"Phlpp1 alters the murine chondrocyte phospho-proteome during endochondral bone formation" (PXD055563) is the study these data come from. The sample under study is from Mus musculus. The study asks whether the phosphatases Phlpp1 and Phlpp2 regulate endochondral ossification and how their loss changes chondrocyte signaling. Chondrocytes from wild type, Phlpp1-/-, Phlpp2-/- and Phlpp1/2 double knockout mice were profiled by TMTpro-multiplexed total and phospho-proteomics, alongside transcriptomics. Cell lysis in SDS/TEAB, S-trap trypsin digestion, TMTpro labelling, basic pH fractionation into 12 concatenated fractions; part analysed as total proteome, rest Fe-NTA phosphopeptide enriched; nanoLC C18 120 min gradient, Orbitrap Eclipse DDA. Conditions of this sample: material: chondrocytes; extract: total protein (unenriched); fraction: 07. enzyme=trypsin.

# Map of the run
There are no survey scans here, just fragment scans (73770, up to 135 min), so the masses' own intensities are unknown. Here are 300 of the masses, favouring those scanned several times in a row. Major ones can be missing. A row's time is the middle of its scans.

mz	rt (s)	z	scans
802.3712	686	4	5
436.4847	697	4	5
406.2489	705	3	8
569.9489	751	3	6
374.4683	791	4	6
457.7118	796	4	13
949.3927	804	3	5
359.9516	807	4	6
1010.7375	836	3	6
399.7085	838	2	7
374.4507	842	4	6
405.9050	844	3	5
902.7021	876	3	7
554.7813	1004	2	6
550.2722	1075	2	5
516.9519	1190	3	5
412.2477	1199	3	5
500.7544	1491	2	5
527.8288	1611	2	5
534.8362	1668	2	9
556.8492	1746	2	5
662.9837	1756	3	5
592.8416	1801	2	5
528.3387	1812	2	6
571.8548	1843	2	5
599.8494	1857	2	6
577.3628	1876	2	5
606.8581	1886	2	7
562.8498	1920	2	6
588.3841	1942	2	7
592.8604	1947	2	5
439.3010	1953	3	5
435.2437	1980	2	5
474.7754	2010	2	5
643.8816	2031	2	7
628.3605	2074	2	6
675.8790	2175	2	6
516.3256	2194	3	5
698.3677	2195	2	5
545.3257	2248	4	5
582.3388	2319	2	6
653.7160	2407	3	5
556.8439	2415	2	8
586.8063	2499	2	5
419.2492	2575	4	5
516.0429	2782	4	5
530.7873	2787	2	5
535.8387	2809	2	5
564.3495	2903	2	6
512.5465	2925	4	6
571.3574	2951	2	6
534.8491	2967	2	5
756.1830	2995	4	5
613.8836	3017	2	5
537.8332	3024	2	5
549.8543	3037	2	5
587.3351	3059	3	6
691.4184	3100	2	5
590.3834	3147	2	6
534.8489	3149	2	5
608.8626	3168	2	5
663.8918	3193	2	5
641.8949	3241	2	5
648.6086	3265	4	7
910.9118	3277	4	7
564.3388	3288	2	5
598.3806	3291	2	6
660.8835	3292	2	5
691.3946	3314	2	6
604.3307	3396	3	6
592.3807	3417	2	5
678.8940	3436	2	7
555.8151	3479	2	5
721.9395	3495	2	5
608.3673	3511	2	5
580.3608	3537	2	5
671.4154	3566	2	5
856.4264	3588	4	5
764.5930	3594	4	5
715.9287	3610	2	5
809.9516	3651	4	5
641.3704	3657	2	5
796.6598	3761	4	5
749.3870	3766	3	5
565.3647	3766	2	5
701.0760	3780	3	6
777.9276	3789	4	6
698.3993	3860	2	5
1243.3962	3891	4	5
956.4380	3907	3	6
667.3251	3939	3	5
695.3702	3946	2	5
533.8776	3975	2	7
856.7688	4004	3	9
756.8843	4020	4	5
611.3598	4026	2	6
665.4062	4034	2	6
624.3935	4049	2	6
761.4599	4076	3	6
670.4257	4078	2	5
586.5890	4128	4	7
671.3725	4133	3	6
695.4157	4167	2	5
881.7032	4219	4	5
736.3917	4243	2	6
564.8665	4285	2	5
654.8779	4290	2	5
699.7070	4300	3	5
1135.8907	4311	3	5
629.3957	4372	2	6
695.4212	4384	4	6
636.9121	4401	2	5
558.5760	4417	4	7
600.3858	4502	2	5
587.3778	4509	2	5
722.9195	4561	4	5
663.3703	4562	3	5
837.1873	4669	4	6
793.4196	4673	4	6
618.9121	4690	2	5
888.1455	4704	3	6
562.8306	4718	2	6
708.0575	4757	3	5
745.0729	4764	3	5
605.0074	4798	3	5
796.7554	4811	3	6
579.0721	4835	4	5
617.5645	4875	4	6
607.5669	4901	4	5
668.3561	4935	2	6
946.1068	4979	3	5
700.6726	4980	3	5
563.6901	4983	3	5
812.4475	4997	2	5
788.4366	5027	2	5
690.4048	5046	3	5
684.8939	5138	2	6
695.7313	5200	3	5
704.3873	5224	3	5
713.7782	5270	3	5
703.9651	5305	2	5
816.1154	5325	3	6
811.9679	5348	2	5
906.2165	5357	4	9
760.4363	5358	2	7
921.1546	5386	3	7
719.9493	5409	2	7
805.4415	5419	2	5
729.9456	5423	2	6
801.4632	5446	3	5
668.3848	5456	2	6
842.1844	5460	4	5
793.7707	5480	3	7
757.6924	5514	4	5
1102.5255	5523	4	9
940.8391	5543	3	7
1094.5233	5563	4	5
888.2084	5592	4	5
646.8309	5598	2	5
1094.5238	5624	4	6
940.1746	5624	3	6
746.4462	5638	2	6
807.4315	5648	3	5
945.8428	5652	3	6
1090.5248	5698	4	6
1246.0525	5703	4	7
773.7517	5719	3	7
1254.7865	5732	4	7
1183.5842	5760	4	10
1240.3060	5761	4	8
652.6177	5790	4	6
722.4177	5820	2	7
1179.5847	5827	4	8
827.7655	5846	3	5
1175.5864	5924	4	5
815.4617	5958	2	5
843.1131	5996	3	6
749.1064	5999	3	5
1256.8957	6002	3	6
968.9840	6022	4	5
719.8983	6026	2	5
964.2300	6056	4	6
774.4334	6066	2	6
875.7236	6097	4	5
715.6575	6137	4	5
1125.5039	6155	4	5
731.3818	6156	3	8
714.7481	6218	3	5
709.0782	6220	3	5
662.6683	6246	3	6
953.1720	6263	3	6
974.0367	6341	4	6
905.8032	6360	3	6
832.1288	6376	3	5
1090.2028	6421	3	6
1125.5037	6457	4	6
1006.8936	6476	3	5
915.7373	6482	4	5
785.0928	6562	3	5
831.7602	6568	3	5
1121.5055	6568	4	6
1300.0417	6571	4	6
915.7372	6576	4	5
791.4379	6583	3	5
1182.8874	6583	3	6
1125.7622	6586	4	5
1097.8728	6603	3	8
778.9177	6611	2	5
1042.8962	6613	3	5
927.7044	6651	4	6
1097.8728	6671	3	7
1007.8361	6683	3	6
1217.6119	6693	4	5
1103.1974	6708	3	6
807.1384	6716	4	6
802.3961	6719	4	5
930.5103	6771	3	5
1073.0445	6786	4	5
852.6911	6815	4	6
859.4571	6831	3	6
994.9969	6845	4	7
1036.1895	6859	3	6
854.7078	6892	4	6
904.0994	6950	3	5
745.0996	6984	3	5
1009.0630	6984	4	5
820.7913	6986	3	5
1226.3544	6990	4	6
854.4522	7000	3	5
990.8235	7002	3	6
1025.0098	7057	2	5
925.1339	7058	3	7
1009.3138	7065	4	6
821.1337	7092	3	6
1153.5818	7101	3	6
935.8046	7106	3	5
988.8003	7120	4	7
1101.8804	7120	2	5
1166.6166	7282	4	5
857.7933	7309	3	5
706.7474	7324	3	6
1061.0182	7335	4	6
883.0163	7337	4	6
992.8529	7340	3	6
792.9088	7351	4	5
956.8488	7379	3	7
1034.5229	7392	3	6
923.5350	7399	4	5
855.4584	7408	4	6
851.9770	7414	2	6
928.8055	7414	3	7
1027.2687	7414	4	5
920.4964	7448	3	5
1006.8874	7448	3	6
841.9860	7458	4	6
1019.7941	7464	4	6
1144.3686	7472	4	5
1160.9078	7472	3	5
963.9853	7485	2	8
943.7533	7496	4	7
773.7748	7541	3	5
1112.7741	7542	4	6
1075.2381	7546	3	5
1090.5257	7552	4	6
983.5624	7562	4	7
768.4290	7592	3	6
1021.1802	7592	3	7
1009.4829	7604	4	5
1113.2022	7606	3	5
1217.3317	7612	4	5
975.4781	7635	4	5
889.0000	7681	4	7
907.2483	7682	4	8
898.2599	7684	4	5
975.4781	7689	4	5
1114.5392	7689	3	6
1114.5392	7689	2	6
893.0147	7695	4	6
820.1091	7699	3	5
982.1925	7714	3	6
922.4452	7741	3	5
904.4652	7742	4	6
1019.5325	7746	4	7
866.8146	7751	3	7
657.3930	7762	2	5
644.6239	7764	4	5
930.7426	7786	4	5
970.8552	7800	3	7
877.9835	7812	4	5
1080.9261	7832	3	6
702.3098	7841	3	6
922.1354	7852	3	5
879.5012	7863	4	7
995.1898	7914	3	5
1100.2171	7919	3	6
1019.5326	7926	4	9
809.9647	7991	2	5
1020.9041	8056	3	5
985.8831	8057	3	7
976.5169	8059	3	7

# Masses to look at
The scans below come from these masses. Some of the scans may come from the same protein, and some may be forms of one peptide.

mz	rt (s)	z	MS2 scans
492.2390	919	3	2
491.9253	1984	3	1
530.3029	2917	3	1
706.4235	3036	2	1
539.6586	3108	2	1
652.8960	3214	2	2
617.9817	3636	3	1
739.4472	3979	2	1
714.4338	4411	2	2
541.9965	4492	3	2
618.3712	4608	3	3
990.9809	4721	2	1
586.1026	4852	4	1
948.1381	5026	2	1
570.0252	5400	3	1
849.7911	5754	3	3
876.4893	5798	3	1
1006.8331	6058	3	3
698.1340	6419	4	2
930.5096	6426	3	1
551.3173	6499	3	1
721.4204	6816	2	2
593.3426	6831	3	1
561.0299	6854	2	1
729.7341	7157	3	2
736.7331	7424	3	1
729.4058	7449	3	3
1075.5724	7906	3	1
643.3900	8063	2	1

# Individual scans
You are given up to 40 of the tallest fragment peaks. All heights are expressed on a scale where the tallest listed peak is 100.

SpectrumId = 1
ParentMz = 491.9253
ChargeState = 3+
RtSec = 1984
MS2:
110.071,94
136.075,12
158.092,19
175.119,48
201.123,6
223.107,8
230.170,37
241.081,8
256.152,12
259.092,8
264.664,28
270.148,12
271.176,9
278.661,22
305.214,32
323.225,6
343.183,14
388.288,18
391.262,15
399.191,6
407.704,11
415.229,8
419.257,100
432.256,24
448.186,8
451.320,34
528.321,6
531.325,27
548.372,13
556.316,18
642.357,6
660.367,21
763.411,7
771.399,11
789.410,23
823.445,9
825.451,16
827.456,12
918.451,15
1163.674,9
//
What each peak is: {"110.07": "imm. H", "158.09": "y1-NH3", "175.12": "y1", "201.12": "int SL", "241.08": "int EE-H2O", "259.09": "int EE", "270.15": "b2-NH3^2", "271.18": "y2-NH3", "278.66": "b2^2", "305.21": "whole tag", "343.18": "b3^2", "391.26": "a1", "399.19": "b4-NH3^2", "407.70": "b4^2", "415.23": "y4-NH3", "419.26": "b1", "432.26": "y4", "528.32": "a2", "531.33": "y5", "556.32": "b2", "642.36": "y6-H2O", "660.37": "y6", "771.40": "y7-H2O", "789.41": "y7", "918.45": "y8"}
Likeliest peptide: (tmtpro)-NHEEEVGSLR
How sure: almost certain

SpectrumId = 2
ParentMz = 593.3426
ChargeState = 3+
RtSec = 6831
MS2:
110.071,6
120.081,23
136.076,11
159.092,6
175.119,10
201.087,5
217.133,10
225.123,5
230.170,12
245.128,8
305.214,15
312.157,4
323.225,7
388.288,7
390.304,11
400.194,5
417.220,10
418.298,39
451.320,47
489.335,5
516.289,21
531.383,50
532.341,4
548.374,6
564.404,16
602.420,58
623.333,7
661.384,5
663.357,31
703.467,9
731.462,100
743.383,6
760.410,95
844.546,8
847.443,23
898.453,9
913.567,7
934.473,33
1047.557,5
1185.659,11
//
What each peak is: {"120.08": "imm. F", "175.12": "y1", "201.09": "int AE", "217.13": "int PF-CO", "245.13": "int PF", "305.21": "whole tag", "390.30": "a1", "400.19": "y3-NH3", "417.22": "y3", "418.30": "b1", "516.29": "y4", "531.38": "b2", "602.42": "b3", "663.36": "y5", "703.47": "a4", "731.46": "b4", "743.38": "y6-NH3", "760.41": "y6", "844.55": "b5", "847.44": "y7", "913.57": "b6-H2O", "934.47": "y8", "1047.56": "y9"}
Likeliest peptide: (tmtpro)-LLAELSSPFVNQR
How sure: almost certain

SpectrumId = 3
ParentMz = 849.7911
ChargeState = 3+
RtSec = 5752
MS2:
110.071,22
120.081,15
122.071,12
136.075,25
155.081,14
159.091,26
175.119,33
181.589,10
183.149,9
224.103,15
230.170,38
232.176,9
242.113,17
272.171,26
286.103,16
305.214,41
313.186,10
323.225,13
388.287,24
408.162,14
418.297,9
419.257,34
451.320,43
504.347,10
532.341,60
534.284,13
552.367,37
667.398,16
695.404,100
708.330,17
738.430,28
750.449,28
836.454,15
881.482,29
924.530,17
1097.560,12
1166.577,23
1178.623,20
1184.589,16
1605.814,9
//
What each peak is: {"136.08": "imm. Y", "155.08": "int PG", "159.09": "imm. W", "224.10": "int PGS-H2O", "242.11": "int PGS", "305.21": "whole tag", "419.26": "b1", "451.32": "y1", "504.35": "a2", "532.34": "b2", "552.37": "y2", "667.40": "y3", "695.40": "b3", "738.43": "y4", "881.48": "b4", "924.53": "y6", "1097.56": "b6", "1166.58": "b7-H2O", "1184.59": "b7", "1605.81": "b12-H2O"}
Likeliest peptide: (tmtpro)-NIYWTDSVPGSVSVADTK(tmtpro)
How sure: almost certain

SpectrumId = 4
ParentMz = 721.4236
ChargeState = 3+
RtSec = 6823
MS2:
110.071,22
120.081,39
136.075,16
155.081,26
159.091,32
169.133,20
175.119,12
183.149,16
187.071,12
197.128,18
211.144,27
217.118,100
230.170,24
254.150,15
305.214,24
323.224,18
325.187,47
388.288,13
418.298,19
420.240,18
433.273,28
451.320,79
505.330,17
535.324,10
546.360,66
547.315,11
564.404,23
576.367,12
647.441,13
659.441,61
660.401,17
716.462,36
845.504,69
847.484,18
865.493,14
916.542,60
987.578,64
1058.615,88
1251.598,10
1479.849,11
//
What each peak is: {"155.08": "int PG", "169.13": "int PV-CO", "183.15": "int PL-CO", "187.07": "int GE", "197.13": "int PV", "211.14": "int PL", "217.12": "y2", "254.15": "int VPG", "305.21": "whole tag", "325.19": "int PVQ", "433.27": "b1", "535.32": "int PVQPL", "546.36": "b2", "659.44": "b3", "716.46": "b4", "845.50": "b5", "916.54": "b6", "987.58": "b7", "1058.62": "b8", "1479.85": "b12"}
Likeliest peptide: (tmtpro)-QILGEAAAPVQPLVPGVPT with an M+1 precursor
How sure: almost certain

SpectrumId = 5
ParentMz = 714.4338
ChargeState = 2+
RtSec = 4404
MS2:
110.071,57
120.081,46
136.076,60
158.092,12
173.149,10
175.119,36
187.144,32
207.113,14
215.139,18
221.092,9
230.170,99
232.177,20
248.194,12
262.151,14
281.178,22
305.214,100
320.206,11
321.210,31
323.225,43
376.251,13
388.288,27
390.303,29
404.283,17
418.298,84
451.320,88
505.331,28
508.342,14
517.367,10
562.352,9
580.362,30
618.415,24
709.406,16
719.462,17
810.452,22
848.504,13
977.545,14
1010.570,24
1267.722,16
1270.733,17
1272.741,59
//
What each peak is: {"305.21": "whole tag", "390.30": "a1", "418.30": "b1", "451.32": "y1", "505.33": "b2", "562.35": "y2-H2O", "580.36": "y2", "618.42": "b3", "709.41": "y3", "719.46": "b4", "810.45": "y4", "848.50": "b5", "977.55": "b6", "1010.57": "y6"}
Likeliest peptide: (tmtpro)-LSLTEEK(tmtpro)
How sure: almost certain

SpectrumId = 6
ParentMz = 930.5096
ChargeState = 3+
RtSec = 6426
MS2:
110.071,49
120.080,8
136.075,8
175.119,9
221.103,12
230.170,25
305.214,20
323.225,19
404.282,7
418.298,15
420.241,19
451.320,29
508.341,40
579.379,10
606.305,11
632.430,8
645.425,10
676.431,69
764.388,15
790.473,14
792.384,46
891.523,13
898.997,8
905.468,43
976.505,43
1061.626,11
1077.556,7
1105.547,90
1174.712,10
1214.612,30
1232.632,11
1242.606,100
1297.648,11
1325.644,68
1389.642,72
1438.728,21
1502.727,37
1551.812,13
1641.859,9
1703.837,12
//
What each peak is: {"110.07": "imm. H", "305.21": "whole tag", "420.24": "b1", "451.32": "y1", "508.34": "y2", "579.38": "y3", "606.31": "b3", "676.43": "y4", "764.39": "a4", "790.47": "y5", "792.38": "b4", "891.52": "y6", "899.00": "y14-NH3^2", "905.47": "b5", "976.51": "b6", "1061.63": "y8", "1077.56": "a7", "1105.55": "b7", "1174.71": "y9", "1214.61": "a8", "1242.61": "b8", "1325.64": "b9-CH4SO", "1389.64": "b9", "1438.73": "b10-CH4SO", "1502.73": "b10", "1551.81": "b11-CH4SO"}
Likeliest peptide: (tmtpro)-DEGWLAEHM(ox)LILGITNPAGK(tmtpro)
How sure: almost certain

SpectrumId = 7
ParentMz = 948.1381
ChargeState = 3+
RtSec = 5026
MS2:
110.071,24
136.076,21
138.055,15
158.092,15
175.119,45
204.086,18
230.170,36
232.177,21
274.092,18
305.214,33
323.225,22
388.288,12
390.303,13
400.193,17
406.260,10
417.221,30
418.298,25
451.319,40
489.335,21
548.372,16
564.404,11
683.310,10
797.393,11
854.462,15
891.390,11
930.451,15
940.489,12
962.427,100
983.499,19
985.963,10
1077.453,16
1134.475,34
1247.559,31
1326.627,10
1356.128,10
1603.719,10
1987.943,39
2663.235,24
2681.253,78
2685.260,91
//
What each peak is: {"136.08": "imm. Y", "158.09": "y1-NH3", "175.12": "y1", "305.21": "whole tag", "390.30": "a1", "400.19": "y3-NH3", "417.22": "y3", "418.30": "b1", "489.34": "b2", "854.46": "b5", "891.39": "y8", "940.49": "b14^2", "962.43": "y9", "983.50": "b6", "985.96": "y18-NH3^2", "1077.45": "y10", "1134.48": "y11", "1247.56": "y12", "1603.72": "y15", "1987.94": "y18"}
Likeliest peptide: (tmtpro)-IAYSDEVRNELLGDAGNSSENQR with an M+1 precursor
How sure: almost certain

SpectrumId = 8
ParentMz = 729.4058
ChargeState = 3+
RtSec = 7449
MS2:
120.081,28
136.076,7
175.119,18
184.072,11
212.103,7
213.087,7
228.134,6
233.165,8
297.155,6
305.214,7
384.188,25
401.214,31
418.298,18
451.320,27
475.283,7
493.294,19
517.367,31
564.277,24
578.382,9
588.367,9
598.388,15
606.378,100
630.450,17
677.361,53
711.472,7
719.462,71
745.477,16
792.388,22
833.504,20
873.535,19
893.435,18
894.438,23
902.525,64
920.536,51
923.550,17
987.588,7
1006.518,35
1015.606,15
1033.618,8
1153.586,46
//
What each peak is: {"120.08": "imm. F", "136.08": "imm. Y", "175.12": "y1", "228.13": "int IN", "305.21": "whole tag", "384.19": "y3-NH3", "401.21": "y3", "475.28": "b2-H2O", "493.29": "b2", "564.28": "y4", "578.38": "a3", "588.37": "b3-H2O", "606.38": "b3", "677.36": "y5", "719.46": "b4", "792.39": "y6", "833.50": "b5", "893.44": "y7", "902.53": "b6-H2O", "920.54": "b6", "1006.52": "y8", "1015.61": "b7-H2O", "1033.62": "b7", "1153.59": "y9"}
Likeliest peptide: (tmtpro)-STLINSLFLTDLYPER
How sure: almost certain

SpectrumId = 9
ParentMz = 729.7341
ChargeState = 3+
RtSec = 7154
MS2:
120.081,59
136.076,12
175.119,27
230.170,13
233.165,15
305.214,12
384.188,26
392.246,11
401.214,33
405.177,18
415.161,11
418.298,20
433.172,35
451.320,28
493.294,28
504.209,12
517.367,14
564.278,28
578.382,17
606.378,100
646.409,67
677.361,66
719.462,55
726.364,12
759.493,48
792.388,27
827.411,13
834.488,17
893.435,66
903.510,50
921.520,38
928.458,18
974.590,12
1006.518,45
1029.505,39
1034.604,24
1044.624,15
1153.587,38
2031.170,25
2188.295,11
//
Against scan 8, this peptide measures about 0.98 Da heavier. Recurring here: scan 8's y1, y3, y4, y5, y6, y7, y8 and y9. Shifted by that mass: that scan's b5 to 834.49, b6 to 921.52, b7 to 1034.60.
What each peak is: {"120.08": "imm. F", "136.08": "imm. Y", "175.12": "y1", "305.21": "whole tag", "384.19": "y3-NH3", "392.25": "b1", "401.21": "y3", "493.29": "b2", "564.28": "y4", "578.38": "a3", "606.38": "b3", "677.36": "y5", "719.46": "b4", "792.39": "y6", "834.49": "b5", "893.44": "y7", "903.51": "b6-H2O", "921.52": "b6", "1006.52": "y8", "1034.60": "b7", "1153.59": "y9"}
Likeliest peptide: (tmtpro)-STLIN(deam)SLFLTDLYPER
How sure: almost certain

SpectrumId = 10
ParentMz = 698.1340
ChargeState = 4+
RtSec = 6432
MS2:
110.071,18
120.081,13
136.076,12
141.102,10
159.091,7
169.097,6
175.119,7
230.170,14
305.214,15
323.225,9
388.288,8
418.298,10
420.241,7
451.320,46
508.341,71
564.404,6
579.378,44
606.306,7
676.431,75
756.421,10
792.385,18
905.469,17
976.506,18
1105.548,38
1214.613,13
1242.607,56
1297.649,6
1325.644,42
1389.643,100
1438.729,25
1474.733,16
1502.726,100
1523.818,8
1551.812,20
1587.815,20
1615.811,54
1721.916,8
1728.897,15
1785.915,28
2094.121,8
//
The same neutral mass as scan 6, at another charge and at about the same time. Shared peaks include that scan's b7, b8, b9, b10, y1, y2, y3 and y4.
What each peak is: {"110.07": "imm. H", "141.10": "int PA-CO", "159.09": "imm. W", "169.10": "int PA", "305.21": "whole tag", "420.24": "b1", "451.32": "y1", "508.34": "y2", "579.38": "y3", "606.31": "b3", "676.43": "y4", "792.39": "b4", "905.47": "b5", "976.51": "b6", "1105.55": "b7", "1214.61": "a8", "1242.61": "b8", "1325.64": "b9-CH4SO", "1389.64": "b9", "1438.73": "b10-CH4SO", "1474.73": "a10", "1502.73": "b10", "1551.81": "b11-CH4SO", "1587.82": "a11", "1615.81": "b11", "1721.92": "b13-CH4SO", "1728.90": "b12", "1785.92": "b13"}
Likeliest peptide: (tmtpro)-DEGWLAEHM(ox)LILGITNPAGK(tmtpro)
How sure: almost certain

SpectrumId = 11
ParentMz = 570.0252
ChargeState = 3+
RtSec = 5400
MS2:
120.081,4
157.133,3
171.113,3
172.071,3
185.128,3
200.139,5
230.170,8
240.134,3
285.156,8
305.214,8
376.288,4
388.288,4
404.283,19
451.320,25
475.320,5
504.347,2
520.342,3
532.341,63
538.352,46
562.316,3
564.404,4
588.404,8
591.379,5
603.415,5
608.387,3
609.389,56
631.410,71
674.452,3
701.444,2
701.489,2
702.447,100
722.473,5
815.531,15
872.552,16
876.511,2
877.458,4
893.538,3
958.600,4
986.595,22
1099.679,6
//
What each peak is: {"157.13": "int AL-CO", "171.11": "int VA", "172.07": "int GN", "185.13": "int AL", "285.16": "int LGN", "305.21": "whole tag", "376.29": "a1", "404.28": "b1", "451.32": "y1", "504.35": "a2", "520.34": "y2-H2O", "532.34": "b2", "538.35": "y2", "591.38": "y3-H2O", "603.42": "a3", "609.39": "y3", "631.41": "b3", "674.45": "a4", "702.45": "b4", "722.47": "y4", "815.53": "b5", "872.55": "b6", "876.51": "y6-NH3", "893.54": "y6", "958.60": "a7", "986.60": "b7", "1099.68": "b8"}
Likeliest peptide: (tmtpro)-VQVALGNIASK(tmtpro)
How sure: almost certain

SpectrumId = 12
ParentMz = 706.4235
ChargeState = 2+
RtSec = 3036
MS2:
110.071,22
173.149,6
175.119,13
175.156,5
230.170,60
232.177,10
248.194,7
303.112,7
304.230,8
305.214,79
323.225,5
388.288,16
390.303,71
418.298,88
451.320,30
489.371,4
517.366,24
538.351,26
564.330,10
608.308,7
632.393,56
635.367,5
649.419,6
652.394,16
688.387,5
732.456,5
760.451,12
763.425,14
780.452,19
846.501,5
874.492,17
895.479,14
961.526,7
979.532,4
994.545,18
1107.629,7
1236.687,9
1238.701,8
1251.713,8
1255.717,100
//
What each peak is: {"305.21": "whole tag", "390.30": "a1", "418.30": "b1", "451.32": "y1", "489.37": "a2", "517.37": "b2", "538.35": "y2", "632.39": "b3", "635.37": "y3-NH3", "652.39": "y3", "732.46": "a4", "760.45": "b4", "763.43": "y4-NH3", "780.45": "y4", "846.50": "a5", "874.49": "b5", "895.48": "y5", "961.53": "b6", "994.55": "y6"}
Likeliest peptide: (tmtpro)-IVDQNSK(tmtpro)
How sure: almost certain

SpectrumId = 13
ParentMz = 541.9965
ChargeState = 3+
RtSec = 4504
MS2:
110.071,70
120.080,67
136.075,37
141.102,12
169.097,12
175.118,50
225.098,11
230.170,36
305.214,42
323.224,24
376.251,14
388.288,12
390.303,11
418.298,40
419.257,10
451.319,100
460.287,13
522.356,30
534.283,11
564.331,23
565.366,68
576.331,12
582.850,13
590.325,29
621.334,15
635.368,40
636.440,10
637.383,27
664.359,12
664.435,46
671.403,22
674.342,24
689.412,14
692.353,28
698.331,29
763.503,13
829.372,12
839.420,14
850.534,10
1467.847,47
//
What each peak is: {"110.07": "imm. H", "120.08": "imm. F", "225.10": "int SH", "305.21": "whole tag", "390.30": "a1", "418.30": "b1", "451.32": "y1", "522.36": "y2", "565.37": "b2", "636.44": "a3", "637.38": "y3", "664.44": "b3", "763.50": "b4", "850.53": "b5"}
Likeliest peptide: (tmtpro)-LFVVSHDAK(tmtpro)
How sure: almost certain

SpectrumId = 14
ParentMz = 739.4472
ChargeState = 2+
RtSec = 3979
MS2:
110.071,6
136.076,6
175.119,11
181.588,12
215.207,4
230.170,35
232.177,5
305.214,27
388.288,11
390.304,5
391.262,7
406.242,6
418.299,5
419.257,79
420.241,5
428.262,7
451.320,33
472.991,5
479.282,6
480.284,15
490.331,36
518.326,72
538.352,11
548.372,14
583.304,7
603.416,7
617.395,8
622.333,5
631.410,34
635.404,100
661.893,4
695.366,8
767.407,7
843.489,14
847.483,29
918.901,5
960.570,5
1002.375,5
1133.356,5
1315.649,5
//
What each peak is: {"305.21": "whole tag", "391.26": "a1", "419.26": "b1", "451.32": "y1", "490.33": "a2", "518.33": "b2", "538.35": "y2", "603.42": "a3", "617.40": "y3-H2O", "631.41": "b3", "635.40": "y3", "843.49": "b5", "847.48": "y5", "960.57": "y6"}
Likeliest peptide: (tmtpro)-NVIPDPSK(tmtpro)
How sure: almost certain

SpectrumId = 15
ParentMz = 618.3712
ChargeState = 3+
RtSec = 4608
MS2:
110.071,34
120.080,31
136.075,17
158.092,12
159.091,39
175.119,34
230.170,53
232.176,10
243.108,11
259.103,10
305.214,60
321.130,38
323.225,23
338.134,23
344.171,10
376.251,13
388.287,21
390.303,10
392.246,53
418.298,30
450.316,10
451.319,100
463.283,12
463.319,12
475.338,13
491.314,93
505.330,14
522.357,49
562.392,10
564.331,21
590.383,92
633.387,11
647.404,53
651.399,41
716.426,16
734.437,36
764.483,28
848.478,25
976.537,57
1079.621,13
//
What each peak is: {"243.11": "int NQ", "259.10": "int GSN", "305.21": "whole tag", "392.25": "b1", "451.32": "y1", "463.32": "a2", "491.31": "b2", "505.33": "y2-NH3", "522.36": "y2", "562.39": "a3", "590.38": "b3", "633.39": "y3-H2O", "647.40": "b4", "651.40": "y3", "716.43": "b5-H2O", "734.44": "b5", "764.48": "y4", "848.48": "b6", "976.54": "b7"}
Likeliest peptide: (tmtpro)-SVVGSNQLIEAK(tmtpro)
How sure: almost certain

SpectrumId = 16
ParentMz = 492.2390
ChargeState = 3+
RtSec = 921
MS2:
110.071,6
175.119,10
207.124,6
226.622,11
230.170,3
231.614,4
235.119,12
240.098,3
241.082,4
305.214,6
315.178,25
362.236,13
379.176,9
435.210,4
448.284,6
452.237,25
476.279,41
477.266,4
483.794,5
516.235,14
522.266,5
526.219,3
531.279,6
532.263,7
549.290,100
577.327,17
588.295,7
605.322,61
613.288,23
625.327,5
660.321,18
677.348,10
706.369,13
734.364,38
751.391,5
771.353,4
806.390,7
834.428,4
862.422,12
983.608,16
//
What each peak is: {"110.07": "imm. H", "175.12": "y1", "207.12": "int PH-CO", "235.12": "int PH", "305.21": "whole tag", "315.18": "y3-CH4SO", "362.24": "b1", "379.18": "y3", "448.28": "a2", "452.24": "y4-CH4SO", "476.28": "b2", "516.24": "y4", "549.29": "y5-CH4SO", "577.33": "a3", "588.30": "b3-NH3", "605.32": "b3", "613.29": "y5", "677.35": "y6-CH4SO", "706.37": "a4", "734.36": "b4", "806.39": "y7-CH4SO", "834.43": "a5", "862.42": "b5"}
Likeliest peptide: (tmtpro)-GNEEQPHGM(ox)R
How sure: almost certain

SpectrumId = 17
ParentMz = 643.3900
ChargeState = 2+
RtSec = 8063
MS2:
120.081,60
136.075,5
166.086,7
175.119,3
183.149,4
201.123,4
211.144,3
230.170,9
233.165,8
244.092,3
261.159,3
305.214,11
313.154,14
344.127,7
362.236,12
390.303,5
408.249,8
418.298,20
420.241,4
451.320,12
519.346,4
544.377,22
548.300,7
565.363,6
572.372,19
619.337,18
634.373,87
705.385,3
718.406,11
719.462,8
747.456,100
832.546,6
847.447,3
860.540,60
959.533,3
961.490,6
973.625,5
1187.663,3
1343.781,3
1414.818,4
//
What each peak is: none made
Likeliest peptide: no reliable match

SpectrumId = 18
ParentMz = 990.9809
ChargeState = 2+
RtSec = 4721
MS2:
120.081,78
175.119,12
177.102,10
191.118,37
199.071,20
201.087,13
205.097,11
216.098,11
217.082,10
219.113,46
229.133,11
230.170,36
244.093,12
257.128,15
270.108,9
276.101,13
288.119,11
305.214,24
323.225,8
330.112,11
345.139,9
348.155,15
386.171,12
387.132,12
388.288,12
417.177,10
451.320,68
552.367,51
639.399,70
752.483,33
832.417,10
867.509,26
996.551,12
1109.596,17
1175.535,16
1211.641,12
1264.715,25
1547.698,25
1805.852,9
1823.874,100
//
What each peak is: {"120.08": "imm. F", "177.10": "int GF-CO", "191.12": "a2", "199.07": "int ES-H2O", "201.09": "int AE", "205.10": "int GF", "216.10": "int TN", "217.08": "int ES", "219.11": "b2", "244.09": "int NE", "270.11": "int AES-H2O", "276.10": "int SMG", "288.12": "int AES", "305.21": "whole tag", "345.14": "int TNE", "348.16": "b3", "417.18": "b4-H2O", "451.32": "y1", "552.37": "y2", "639.40": "y3", "752.48": "y4", "867.51": "y5", "996.55": "y6", "1211.64": "y8"}
Likeliest peptide: FAESMGFTNEDLSTK(tmtpro)
How sure: almost certain

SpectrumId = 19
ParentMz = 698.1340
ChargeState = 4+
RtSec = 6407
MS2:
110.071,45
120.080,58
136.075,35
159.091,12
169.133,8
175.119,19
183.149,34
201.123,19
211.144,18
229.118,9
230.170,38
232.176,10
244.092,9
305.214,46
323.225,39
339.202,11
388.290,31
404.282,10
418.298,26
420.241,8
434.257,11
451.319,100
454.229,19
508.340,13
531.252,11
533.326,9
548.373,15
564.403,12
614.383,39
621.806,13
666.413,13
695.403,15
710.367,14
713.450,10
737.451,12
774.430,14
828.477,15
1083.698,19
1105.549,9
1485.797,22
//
Same precursor as scan 10 and at about the same time. Recurring here: scan 10's b1, b7, y1 and y2.
What each peak is: {"110.07": "imm. H", "159.09": "imm. W", "305.21": "whole tag", "420.24": "b1", "451.32": "y1", "508.34": "y2", "621.81": "b8^2", "1105.55": "b7"}
Likeliest peptide: (tmtpro)-DEGWLAEHM(ox)LILGITNPAGK(tmtpro)
How sure: highly likely

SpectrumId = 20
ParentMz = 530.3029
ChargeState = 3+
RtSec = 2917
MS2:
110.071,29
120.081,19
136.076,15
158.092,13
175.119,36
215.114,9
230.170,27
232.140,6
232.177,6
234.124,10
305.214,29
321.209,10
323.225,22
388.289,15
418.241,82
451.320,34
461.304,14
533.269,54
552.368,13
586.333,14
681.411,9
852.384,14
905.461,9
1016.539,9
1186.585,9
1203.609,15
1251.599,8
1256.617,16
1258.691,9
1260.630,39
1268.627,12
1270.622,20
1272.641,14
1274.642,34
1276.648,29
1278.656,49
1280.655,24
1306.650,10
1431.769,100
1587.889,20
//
What each peak is: {"120.08": "imm. F", "158.09": "y1-NH3", "175.12": "y1", "215.11": "y2-NH3", "232.14": "y2", "305.21": "whole tag", "418.24": "y4", "533.27": "y5", "586.33": "b5^2", "852.38": "y8", "1258.69": "b6"}
Likeliest peptide: (tmtpro)-K(tmtpro)GFDDSVGR
How sure: almost certain

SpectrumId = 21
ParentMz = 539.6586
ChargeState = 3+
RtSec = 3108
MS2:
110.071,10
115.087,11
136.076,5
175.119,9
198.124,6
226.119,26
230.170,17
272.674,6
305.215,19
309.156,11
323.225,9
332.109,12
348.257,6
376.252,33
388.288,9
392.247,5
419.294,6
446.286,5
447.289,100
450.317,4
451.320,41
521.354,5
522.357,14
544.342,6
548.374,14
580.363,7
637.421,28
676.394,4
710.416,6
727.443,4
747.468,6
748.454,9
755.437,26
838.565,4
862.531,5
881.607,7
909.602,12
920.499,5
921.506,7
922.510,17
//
What each peak is: {"198.12": "int PQ-CO", "226.12": "int PQ", "305.22": "whole tag", "309.16": "int PPN", "348.26": "a1", "376.25": "b1", "419.29": "a2", "447.29": "b2", "451.32": "y1", "544.34": "b3", "637.42": "y3", "727.44": "a5", "747.47": "y4-H2O", "748.45": "y4-NH3", "755.44": "b5", "862.53": "y5"}
Likeliest peptide: (tmtpro)-AAPPNPQVSK(tmtpro)
How sure: almost certain

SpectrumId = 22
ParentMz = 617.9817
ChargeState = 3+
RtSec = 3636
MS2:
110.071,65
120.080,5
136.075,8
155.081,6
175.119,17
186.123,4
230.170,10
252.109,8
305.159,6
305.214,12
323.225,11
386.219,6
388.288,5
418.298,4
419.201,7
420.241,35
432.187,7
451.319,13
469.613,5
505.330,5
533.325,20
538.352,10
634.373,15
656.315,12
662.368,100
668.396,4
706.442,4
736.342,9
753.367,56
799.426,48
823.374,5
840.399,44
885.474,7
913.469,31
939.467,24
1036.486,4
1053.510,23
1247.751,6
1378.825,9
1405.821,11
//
What each peak is: {"110.07": "imm. H", "120.08": "imm. F", "136.08": "imm. Y", "155.08": "int PG", "175.12": "y1", "252.11": "int HN", "305.16": "y2-NH3", "305.21": "whole tag", "419.20": "y3-NH3", "420.24": "b1", "432.19": "int PGYN", "505.33": "a2", "533.33": "b2", "634.37": "a3", "656.32": "y5", "662.37": "b3", "736.34": "y6-NH3", "753.37": "y6", "799.43": "b4", "823.37": "y7-NH3", "840.40": "y7", "885.47": "a5", "913.47": "b5", "939.47": "y8", "1036.49": "y9-NH3", "1053.51": "y9"}
Likeliest peptide: (tmtpro)-DLEHNVSPGYNFR
How sure: almost certain

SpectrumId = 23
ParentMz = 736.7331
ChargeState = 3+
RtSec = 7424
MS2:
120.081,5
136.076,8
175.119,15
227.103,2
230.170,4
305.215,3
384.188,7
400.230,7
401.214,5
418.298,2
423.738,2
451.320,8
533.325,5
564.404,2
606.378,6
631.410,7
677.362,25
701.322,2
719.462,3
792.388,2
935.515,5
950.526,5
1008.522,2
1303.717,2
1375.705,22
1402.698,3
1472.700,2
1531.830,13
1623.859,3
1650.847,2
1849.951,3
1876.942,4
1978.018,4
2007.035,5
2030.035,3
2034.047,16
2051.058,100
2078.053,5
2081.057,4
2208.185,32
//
What each peak is: {"120.08": "imm. F", "136.08": "imm. Y", "175.12": "y1", "305.22": "whole tag", "384.19": "y3-NH3", "401.21": "y3", "606.38": "b3", "677.36": "y5", "719.46": "b4", "1472.70": "y12-NH3", "1531.83": "b11", "2208.19": "prec"}
Likeliest peptide: (tmtpro)-STLINSLFLTDLYPER + a sodium ion in place of a proton (+21.982 Da) (site open)
How sure: about even

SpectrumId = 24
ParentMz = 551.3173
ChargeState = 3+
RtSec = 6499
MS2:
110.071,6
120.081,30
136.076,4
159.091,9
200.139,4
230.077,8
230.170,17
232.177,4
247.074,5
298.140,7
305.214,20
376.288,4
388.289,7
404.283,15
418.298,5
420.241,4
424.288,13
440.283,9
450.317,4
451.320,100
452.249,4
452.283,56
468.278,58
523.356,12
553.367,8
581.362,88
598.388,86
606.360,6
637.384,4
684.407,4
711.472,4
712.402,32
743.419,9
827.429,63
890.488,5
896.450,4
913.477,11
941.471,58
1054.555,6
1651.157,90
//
What each peak is: {"120.08": "imm. F", "136.08": "imm. Y", "230.08": "int DN", "247.07": "int MD", "305.21": "whole tag", "440.28": "a1", "451.32": "y1", "468.28": "b1", "553.37": "a2", "581.36": "b2", "598.39": "y2", "684.41": "a3", "711.47": "y3", "712.40": "b3", "827.43": "b4", "913.48": "a5", "941.47": "b5", "1054.56": "b6"}
Likeliest peptide: (tmtpro)-YLMDNLFK(tmtpro)
How sure: almost certain

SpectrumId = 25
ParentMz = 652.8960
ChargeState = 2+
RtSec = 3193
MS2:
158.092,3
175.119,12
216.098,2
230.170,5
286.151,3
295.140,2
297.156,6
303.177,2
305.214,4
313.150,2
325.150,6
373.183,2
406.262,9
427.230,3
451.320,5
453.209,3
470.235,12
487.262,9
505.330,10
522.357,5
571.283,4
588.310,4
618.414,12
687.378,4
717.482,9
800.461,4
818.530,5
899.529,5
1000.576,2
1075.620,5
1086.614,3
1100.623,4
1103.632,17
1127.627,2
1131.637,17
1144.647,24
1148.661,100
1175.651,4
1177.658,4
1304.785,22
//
What each peak is: {"158.09": "y1-NH3", "175.12": "y1", "286.15": "y2-NH3", "295.14": "int PSQ-H2O", "303.18": "y2", "305.21": "whole tag", "313.15": "int PSQ", "373.18": "y3-NH3", "406.26": "b1", "470.24": "y4-NH3", "487.26": "y4", "505.33": "b2", "571.28": "y5-NH3", "588.31": "y5", "618.41": "b3", "687.38": "y6", "717.48": "b4", "800.46": "y7", "818.53": "b5", "899.53": "y8", "1304.79": "prec"}
Likeliest peptide: (tmtpro)-TVIVTPSQR
How sure: almost certain

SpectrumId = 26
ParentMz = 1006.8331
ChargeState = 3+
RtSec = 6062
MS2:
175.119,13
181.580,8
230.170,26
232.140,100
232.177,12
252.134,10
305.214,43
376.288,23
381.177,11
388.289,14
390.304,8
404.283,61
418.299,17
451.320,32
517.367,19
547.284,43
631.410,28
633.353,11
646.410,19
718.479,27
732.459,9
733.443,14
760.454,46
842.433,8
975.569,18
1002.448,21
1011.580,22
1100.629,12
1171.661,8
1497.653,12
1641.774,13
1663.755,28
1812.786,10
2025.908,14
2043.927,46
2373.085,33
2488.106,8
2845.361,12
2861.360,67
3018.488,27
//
What each peak is: {"175.12": "y1", "232.14": "y2", "252.13": "int PPG", "305.21": "whole tag", "381.18": "int EPPG", "390.30": "a1", "418.30": "b1", "547.28": "y5", "646.41": "b3", "733.44": "b4", "975.57": "b6", "1002.45": "y9", "1641.77": "y16", "2025.91": "y20-H2O", "2043.93": "y20", "2373.09": "y23", "2488.11": "y24", "3018.49": "prec"}
Likeliest peptide: (tmtpro)-LLDSLEPPGEPGPSTSIPENDTVDGR, carrying a sodium ion in place of a proton (+21.982 Da) at an undetermined site
How sure: about even

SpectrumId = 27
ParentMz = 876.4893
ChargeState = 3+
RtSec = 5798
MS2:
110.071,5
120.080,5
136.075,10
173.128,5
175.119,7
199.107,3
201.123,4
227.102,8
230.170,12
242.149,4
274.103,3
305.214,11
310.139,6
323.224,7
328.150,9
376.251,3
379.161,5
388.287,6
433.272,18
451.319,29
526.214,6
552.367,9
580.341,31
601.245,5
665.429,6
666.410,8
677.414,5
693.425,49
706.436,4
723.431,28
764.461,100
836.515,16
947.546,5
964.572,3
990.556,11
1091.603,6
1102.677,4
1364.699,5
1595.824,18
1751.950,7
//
What each peak is: {"120.08": "imm. F", "173.13": "int SL-CO", "199.11": "int PE-CO", "201.12": "int SL", "227.10": "int PE", "242.15": "int LQ", "274.10": "int SEG", "305.21": "whole tag", "310.14": "int PET-H2O", "328.15": "int PET", "433.27": "b1", "451.32": "y1", "552.37": "y2", "580.34": "b2", "601.25": "int PETSEG", "665.43": "a3", "666.41": "y3", "693.43": "b3", "723.43": "y4", "764.46": "b4", "836.52": "y5", "947.55": "y6-NH3", "964.57": "y6", "990.56": "b6", "1091.60": "b7", "1364.70": "b10"}
Likeliest peptide: (tmtpro)-QFIAPETSEGVSLQLGNTK(tmtpro)
How sure: almost certain

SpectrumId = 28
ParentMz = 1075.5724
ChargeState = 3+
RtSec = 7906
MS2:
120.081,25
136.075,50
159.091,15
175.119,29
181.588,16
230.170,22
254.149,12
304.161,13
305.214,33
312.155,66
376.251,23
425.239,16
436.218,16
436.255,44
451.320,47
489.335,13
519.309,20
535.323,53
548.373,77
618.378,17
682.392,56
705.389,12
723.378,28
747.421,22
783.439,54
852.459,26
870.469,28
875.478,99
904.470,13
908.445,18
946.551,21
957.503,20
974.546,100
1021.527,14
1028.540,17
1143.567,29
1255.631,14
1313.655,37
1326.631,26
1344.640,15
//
What each peak is: {"120.08": "imm. F", "136.08": "imm. Y", "175.12": "y1", "254.15": "int GVP", "304.16": "y2", "305.21": "whole tag", "312.16": "int PVD", "376.25": "b1", "425.24": "int PVDL", "489.34": "b2", "618.38": "b3", "747.42": "b4", "875.48": "b6", "908.45": "y8", "946.55": "a7", "974.55": "b7", "1021.53": "y9", "1255.63": "y11"}
Likeliest peptide: (tmtpro)-ALEEAGVPVDLVGGTSIGSFIGALYAEER
How sure: highly likely

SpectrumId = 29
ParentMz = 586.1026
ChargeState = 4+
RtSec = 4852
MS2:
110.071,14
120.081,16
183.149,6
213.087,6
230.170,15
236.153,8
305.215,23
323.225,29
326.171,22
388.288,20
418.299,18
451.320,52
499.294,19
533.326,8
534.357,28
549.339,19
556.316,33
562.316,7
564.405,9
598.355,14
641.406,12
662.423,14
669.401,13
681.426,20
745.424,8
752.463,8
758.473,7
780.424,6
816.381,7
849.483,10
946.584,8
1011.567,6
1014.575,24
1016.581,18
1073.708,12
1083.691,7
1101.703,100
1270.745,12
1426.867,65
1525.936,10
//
What each peak is: {"110.07": "imm. H", "120.08": "imm. F", "305.22": "whole tag", "326.17": "int PLD", "451.32": "y1", "499.29": "b2", "534.36": "y2-CH4SO", "556.32": "b3", "598.36": "y2", "641.41": "a4", "669.40": "b4", "681.43": "y3-CH4SO", "745.42": "y3", "752.46": "y4-CH4SO", "758.47": "int K(tmtpro)PLD", "1073.71": "a5", "1083.69": "b5-H2O", "1101.70": "b5", "1426.87": "b8", "1525.94": "b9"}
Likeliest peptide: (tmtpro)-GHGLK(tmtpro)PLDVAFM(ox)K(tmtpro)
How sure: almost certain

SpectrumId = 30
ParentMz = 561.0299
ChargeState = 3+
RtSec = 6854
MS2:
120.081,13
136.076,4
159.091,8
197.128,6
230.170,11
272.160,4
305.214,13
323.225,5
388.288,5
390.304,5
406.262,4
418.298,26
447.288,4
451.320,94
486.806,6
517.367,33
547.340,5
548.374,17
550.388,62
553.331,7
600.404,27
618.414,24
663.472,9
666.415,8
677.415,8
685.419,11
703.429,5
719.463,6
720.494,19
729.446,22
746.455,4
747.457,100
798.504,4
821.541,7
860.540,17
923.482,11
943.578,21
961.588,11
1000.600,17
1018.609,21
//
What each peak is: {"272.16": "int LTG", "305.21": "whole tag", "390.30": "a1", "418.30": "b1", "451.32": "y1", "517.37": "b2", "550.39": "y2", "600.40": "b3-H2O", "618.41": "b3", "663.47": "y3", "719.46": "a4", "720.49": "y4", "729.45": "b4-H2O", "747.46": "b4", "821.54": "y5", "860.54": "b5", "943.58": "b6-H2O", "961.59": "b6", "1000.60": "b7-H2O", "1018.61": "b7"}
Likeliest peptide: (tmtpro)-LVTELTGLVK(tmtpro)
How sure: almost certain

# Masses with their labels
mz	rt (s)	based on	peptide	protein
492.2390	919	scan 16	(tmtpro)-GNEEQPHGM(ox)R	Ldlr
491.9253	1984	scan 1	(tmtpro)-NHEEEVGSLR	-
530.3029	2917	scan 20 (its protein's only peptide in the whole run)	(tmtpro)-K(tmtpro)GFDDSVGR	Smg8 (rests on one peptide)
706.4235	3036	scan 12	(tmtpro)-IVDQNSK(tmtpro)	Cpe
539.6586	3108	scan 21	(tmtpro)-AAPPNPQVSK(tmtpro)	Smc5
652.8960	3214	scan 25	(tmtpro)-TVIVTPSQR	Pck2
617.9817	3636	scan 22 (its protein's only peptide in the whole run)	(tmtpro)-DLEHNVSPGYNFR	P2rx4 (rests on one peptide)
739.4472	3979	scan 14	(tmtpro)-NVIPDPSK(tmtpro)	Aga
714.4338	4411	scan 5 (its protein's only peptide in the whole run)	(tmtpro)-LSLTEEK(tmtpro)	Abcd1 (rests on one peptide)
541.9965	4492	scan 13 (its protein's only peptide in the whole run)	(tmtpro)-LFVVSHDAK(tmtpro)	Nbeal1 (rests on one peptide)
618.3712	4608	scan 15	(tmtpro)-SVVGSNQLIEAK(tmtpro)	Septin2
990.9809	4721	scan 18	FAESMGFTNEDLSTK(tmtpro)	Aga
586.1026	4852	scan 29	(tmtpro)-GHGLK(tmtpro)PLDVAFM(ox)K(tmtpro)	Septin2
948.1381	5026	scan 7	(tmtpro)-IAYSDEVRNELLGDAGNSSENQR with an M+1 precursor	Vti1a
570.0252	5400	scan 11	(tmtpro)-VQVALGNIASK(tmtpro)	Dctn3
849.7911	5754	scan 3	(tmtpro)-NIYWTDSVPGSVSVADTK(tmtpro)	Ldlr
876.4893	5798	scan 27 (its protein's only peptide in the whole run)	(tmtpro)-QFIAPETSEGVSLQLGNTK(tmtpro)	Glce (rests on one peptide)
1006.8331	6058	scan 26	(tmtpro)-LLDSLEPPGEPGPSTSIPENDTVDGR and a sodium ion in place of a proton (+21.982 Da), position not fixed by the fragments (only a guess)	Tfg, if the peptide is right
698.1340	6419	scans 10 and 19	(tmtpro)-DEGWLAEHM(ox)LILGITNPAGK(tmtpro)	Pck2
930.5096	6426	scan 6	(tmtpro)-DEGWLAEHM(ox)LILGITNPAGK(tmtpro)	Pck2
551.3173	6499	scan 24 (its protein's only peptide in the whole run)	(tmtpro)-YLMDNLFK(tmtpro)	Bnip2 (rests on one peptide)
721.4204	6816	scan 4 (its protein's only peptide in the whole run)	(tmtpro)-QILGEAAAPVQPLVPGVPT with an M+1 precursor	Abcd1 (rests on one peptide)
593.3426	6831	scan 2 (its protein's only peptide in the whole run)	(tmtpro)-LLAELSSPFVNQR	Tlcd4 (rests on one peptide)
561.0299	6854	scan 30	(tmtpro)-LVTELTGLVK(tmtpro)	Smc5
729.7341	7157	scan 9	(tmtpro)-STLIN(deam)SLFLTDLYPER	Septin2
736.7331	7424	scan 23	(tmtpro)-STLINSLFLTDLYPER with a sodium ion in place of a proton (+21.982 Da) (unlocalised) (only a guess)	Septin2, if the peptide is right
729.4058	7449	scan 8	(tmtpro)-STLINSLFLTDLYPER	Septin2
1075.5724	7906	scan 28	(tmtpro)-ALEEAGVPVDLVGGTSIGSFIGALYAEER	Pnpla6
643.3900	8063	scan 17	unassigned	-

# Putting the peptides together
- Scans 3 and 16: 2 peptides of Low-density lipoprotein receptor (Ldlr, P35951). These scans cover residues 487-504 and 781-790 of its 862 residues.
- Scans 4 and 5: 2 peptides of ATP-binding cassette sub-family D member 1 (Abcd1, P48410). These scans cover residues 690-696 and 718-736 of its 736 residues.
- Scans 6, 10, 19 and 25: 2 peptides of Phosphoenolpyruvate carboxykinase [GTP], mitochondrial (Pck2, Q8BH04). These scans cover residues 109-117 and 275-294 of its 640 residues.
- Scans 8, 9, 15 and 29: 3 peptides of Septin-2 (Septin2, P42208). These scans cover residues 51-66, 157-169 and 238-249 of its 361 residues. Scan 23 may belong here too.
- Scans 14 and 18: 2 peptides of N(4)-(beta-N-acetylglucosaminyl)-L-asparaginase (Aga, Q64191). These scans cover residues 135-149 and 170-177 of its 346 residues.
- Scans 21 and 30: 2 peptides of Structural maintenance of chromosomes protein 5 (Smc5, Q8CG46). These scans cover residues 8-17 and 749-758 of its 1101 residues.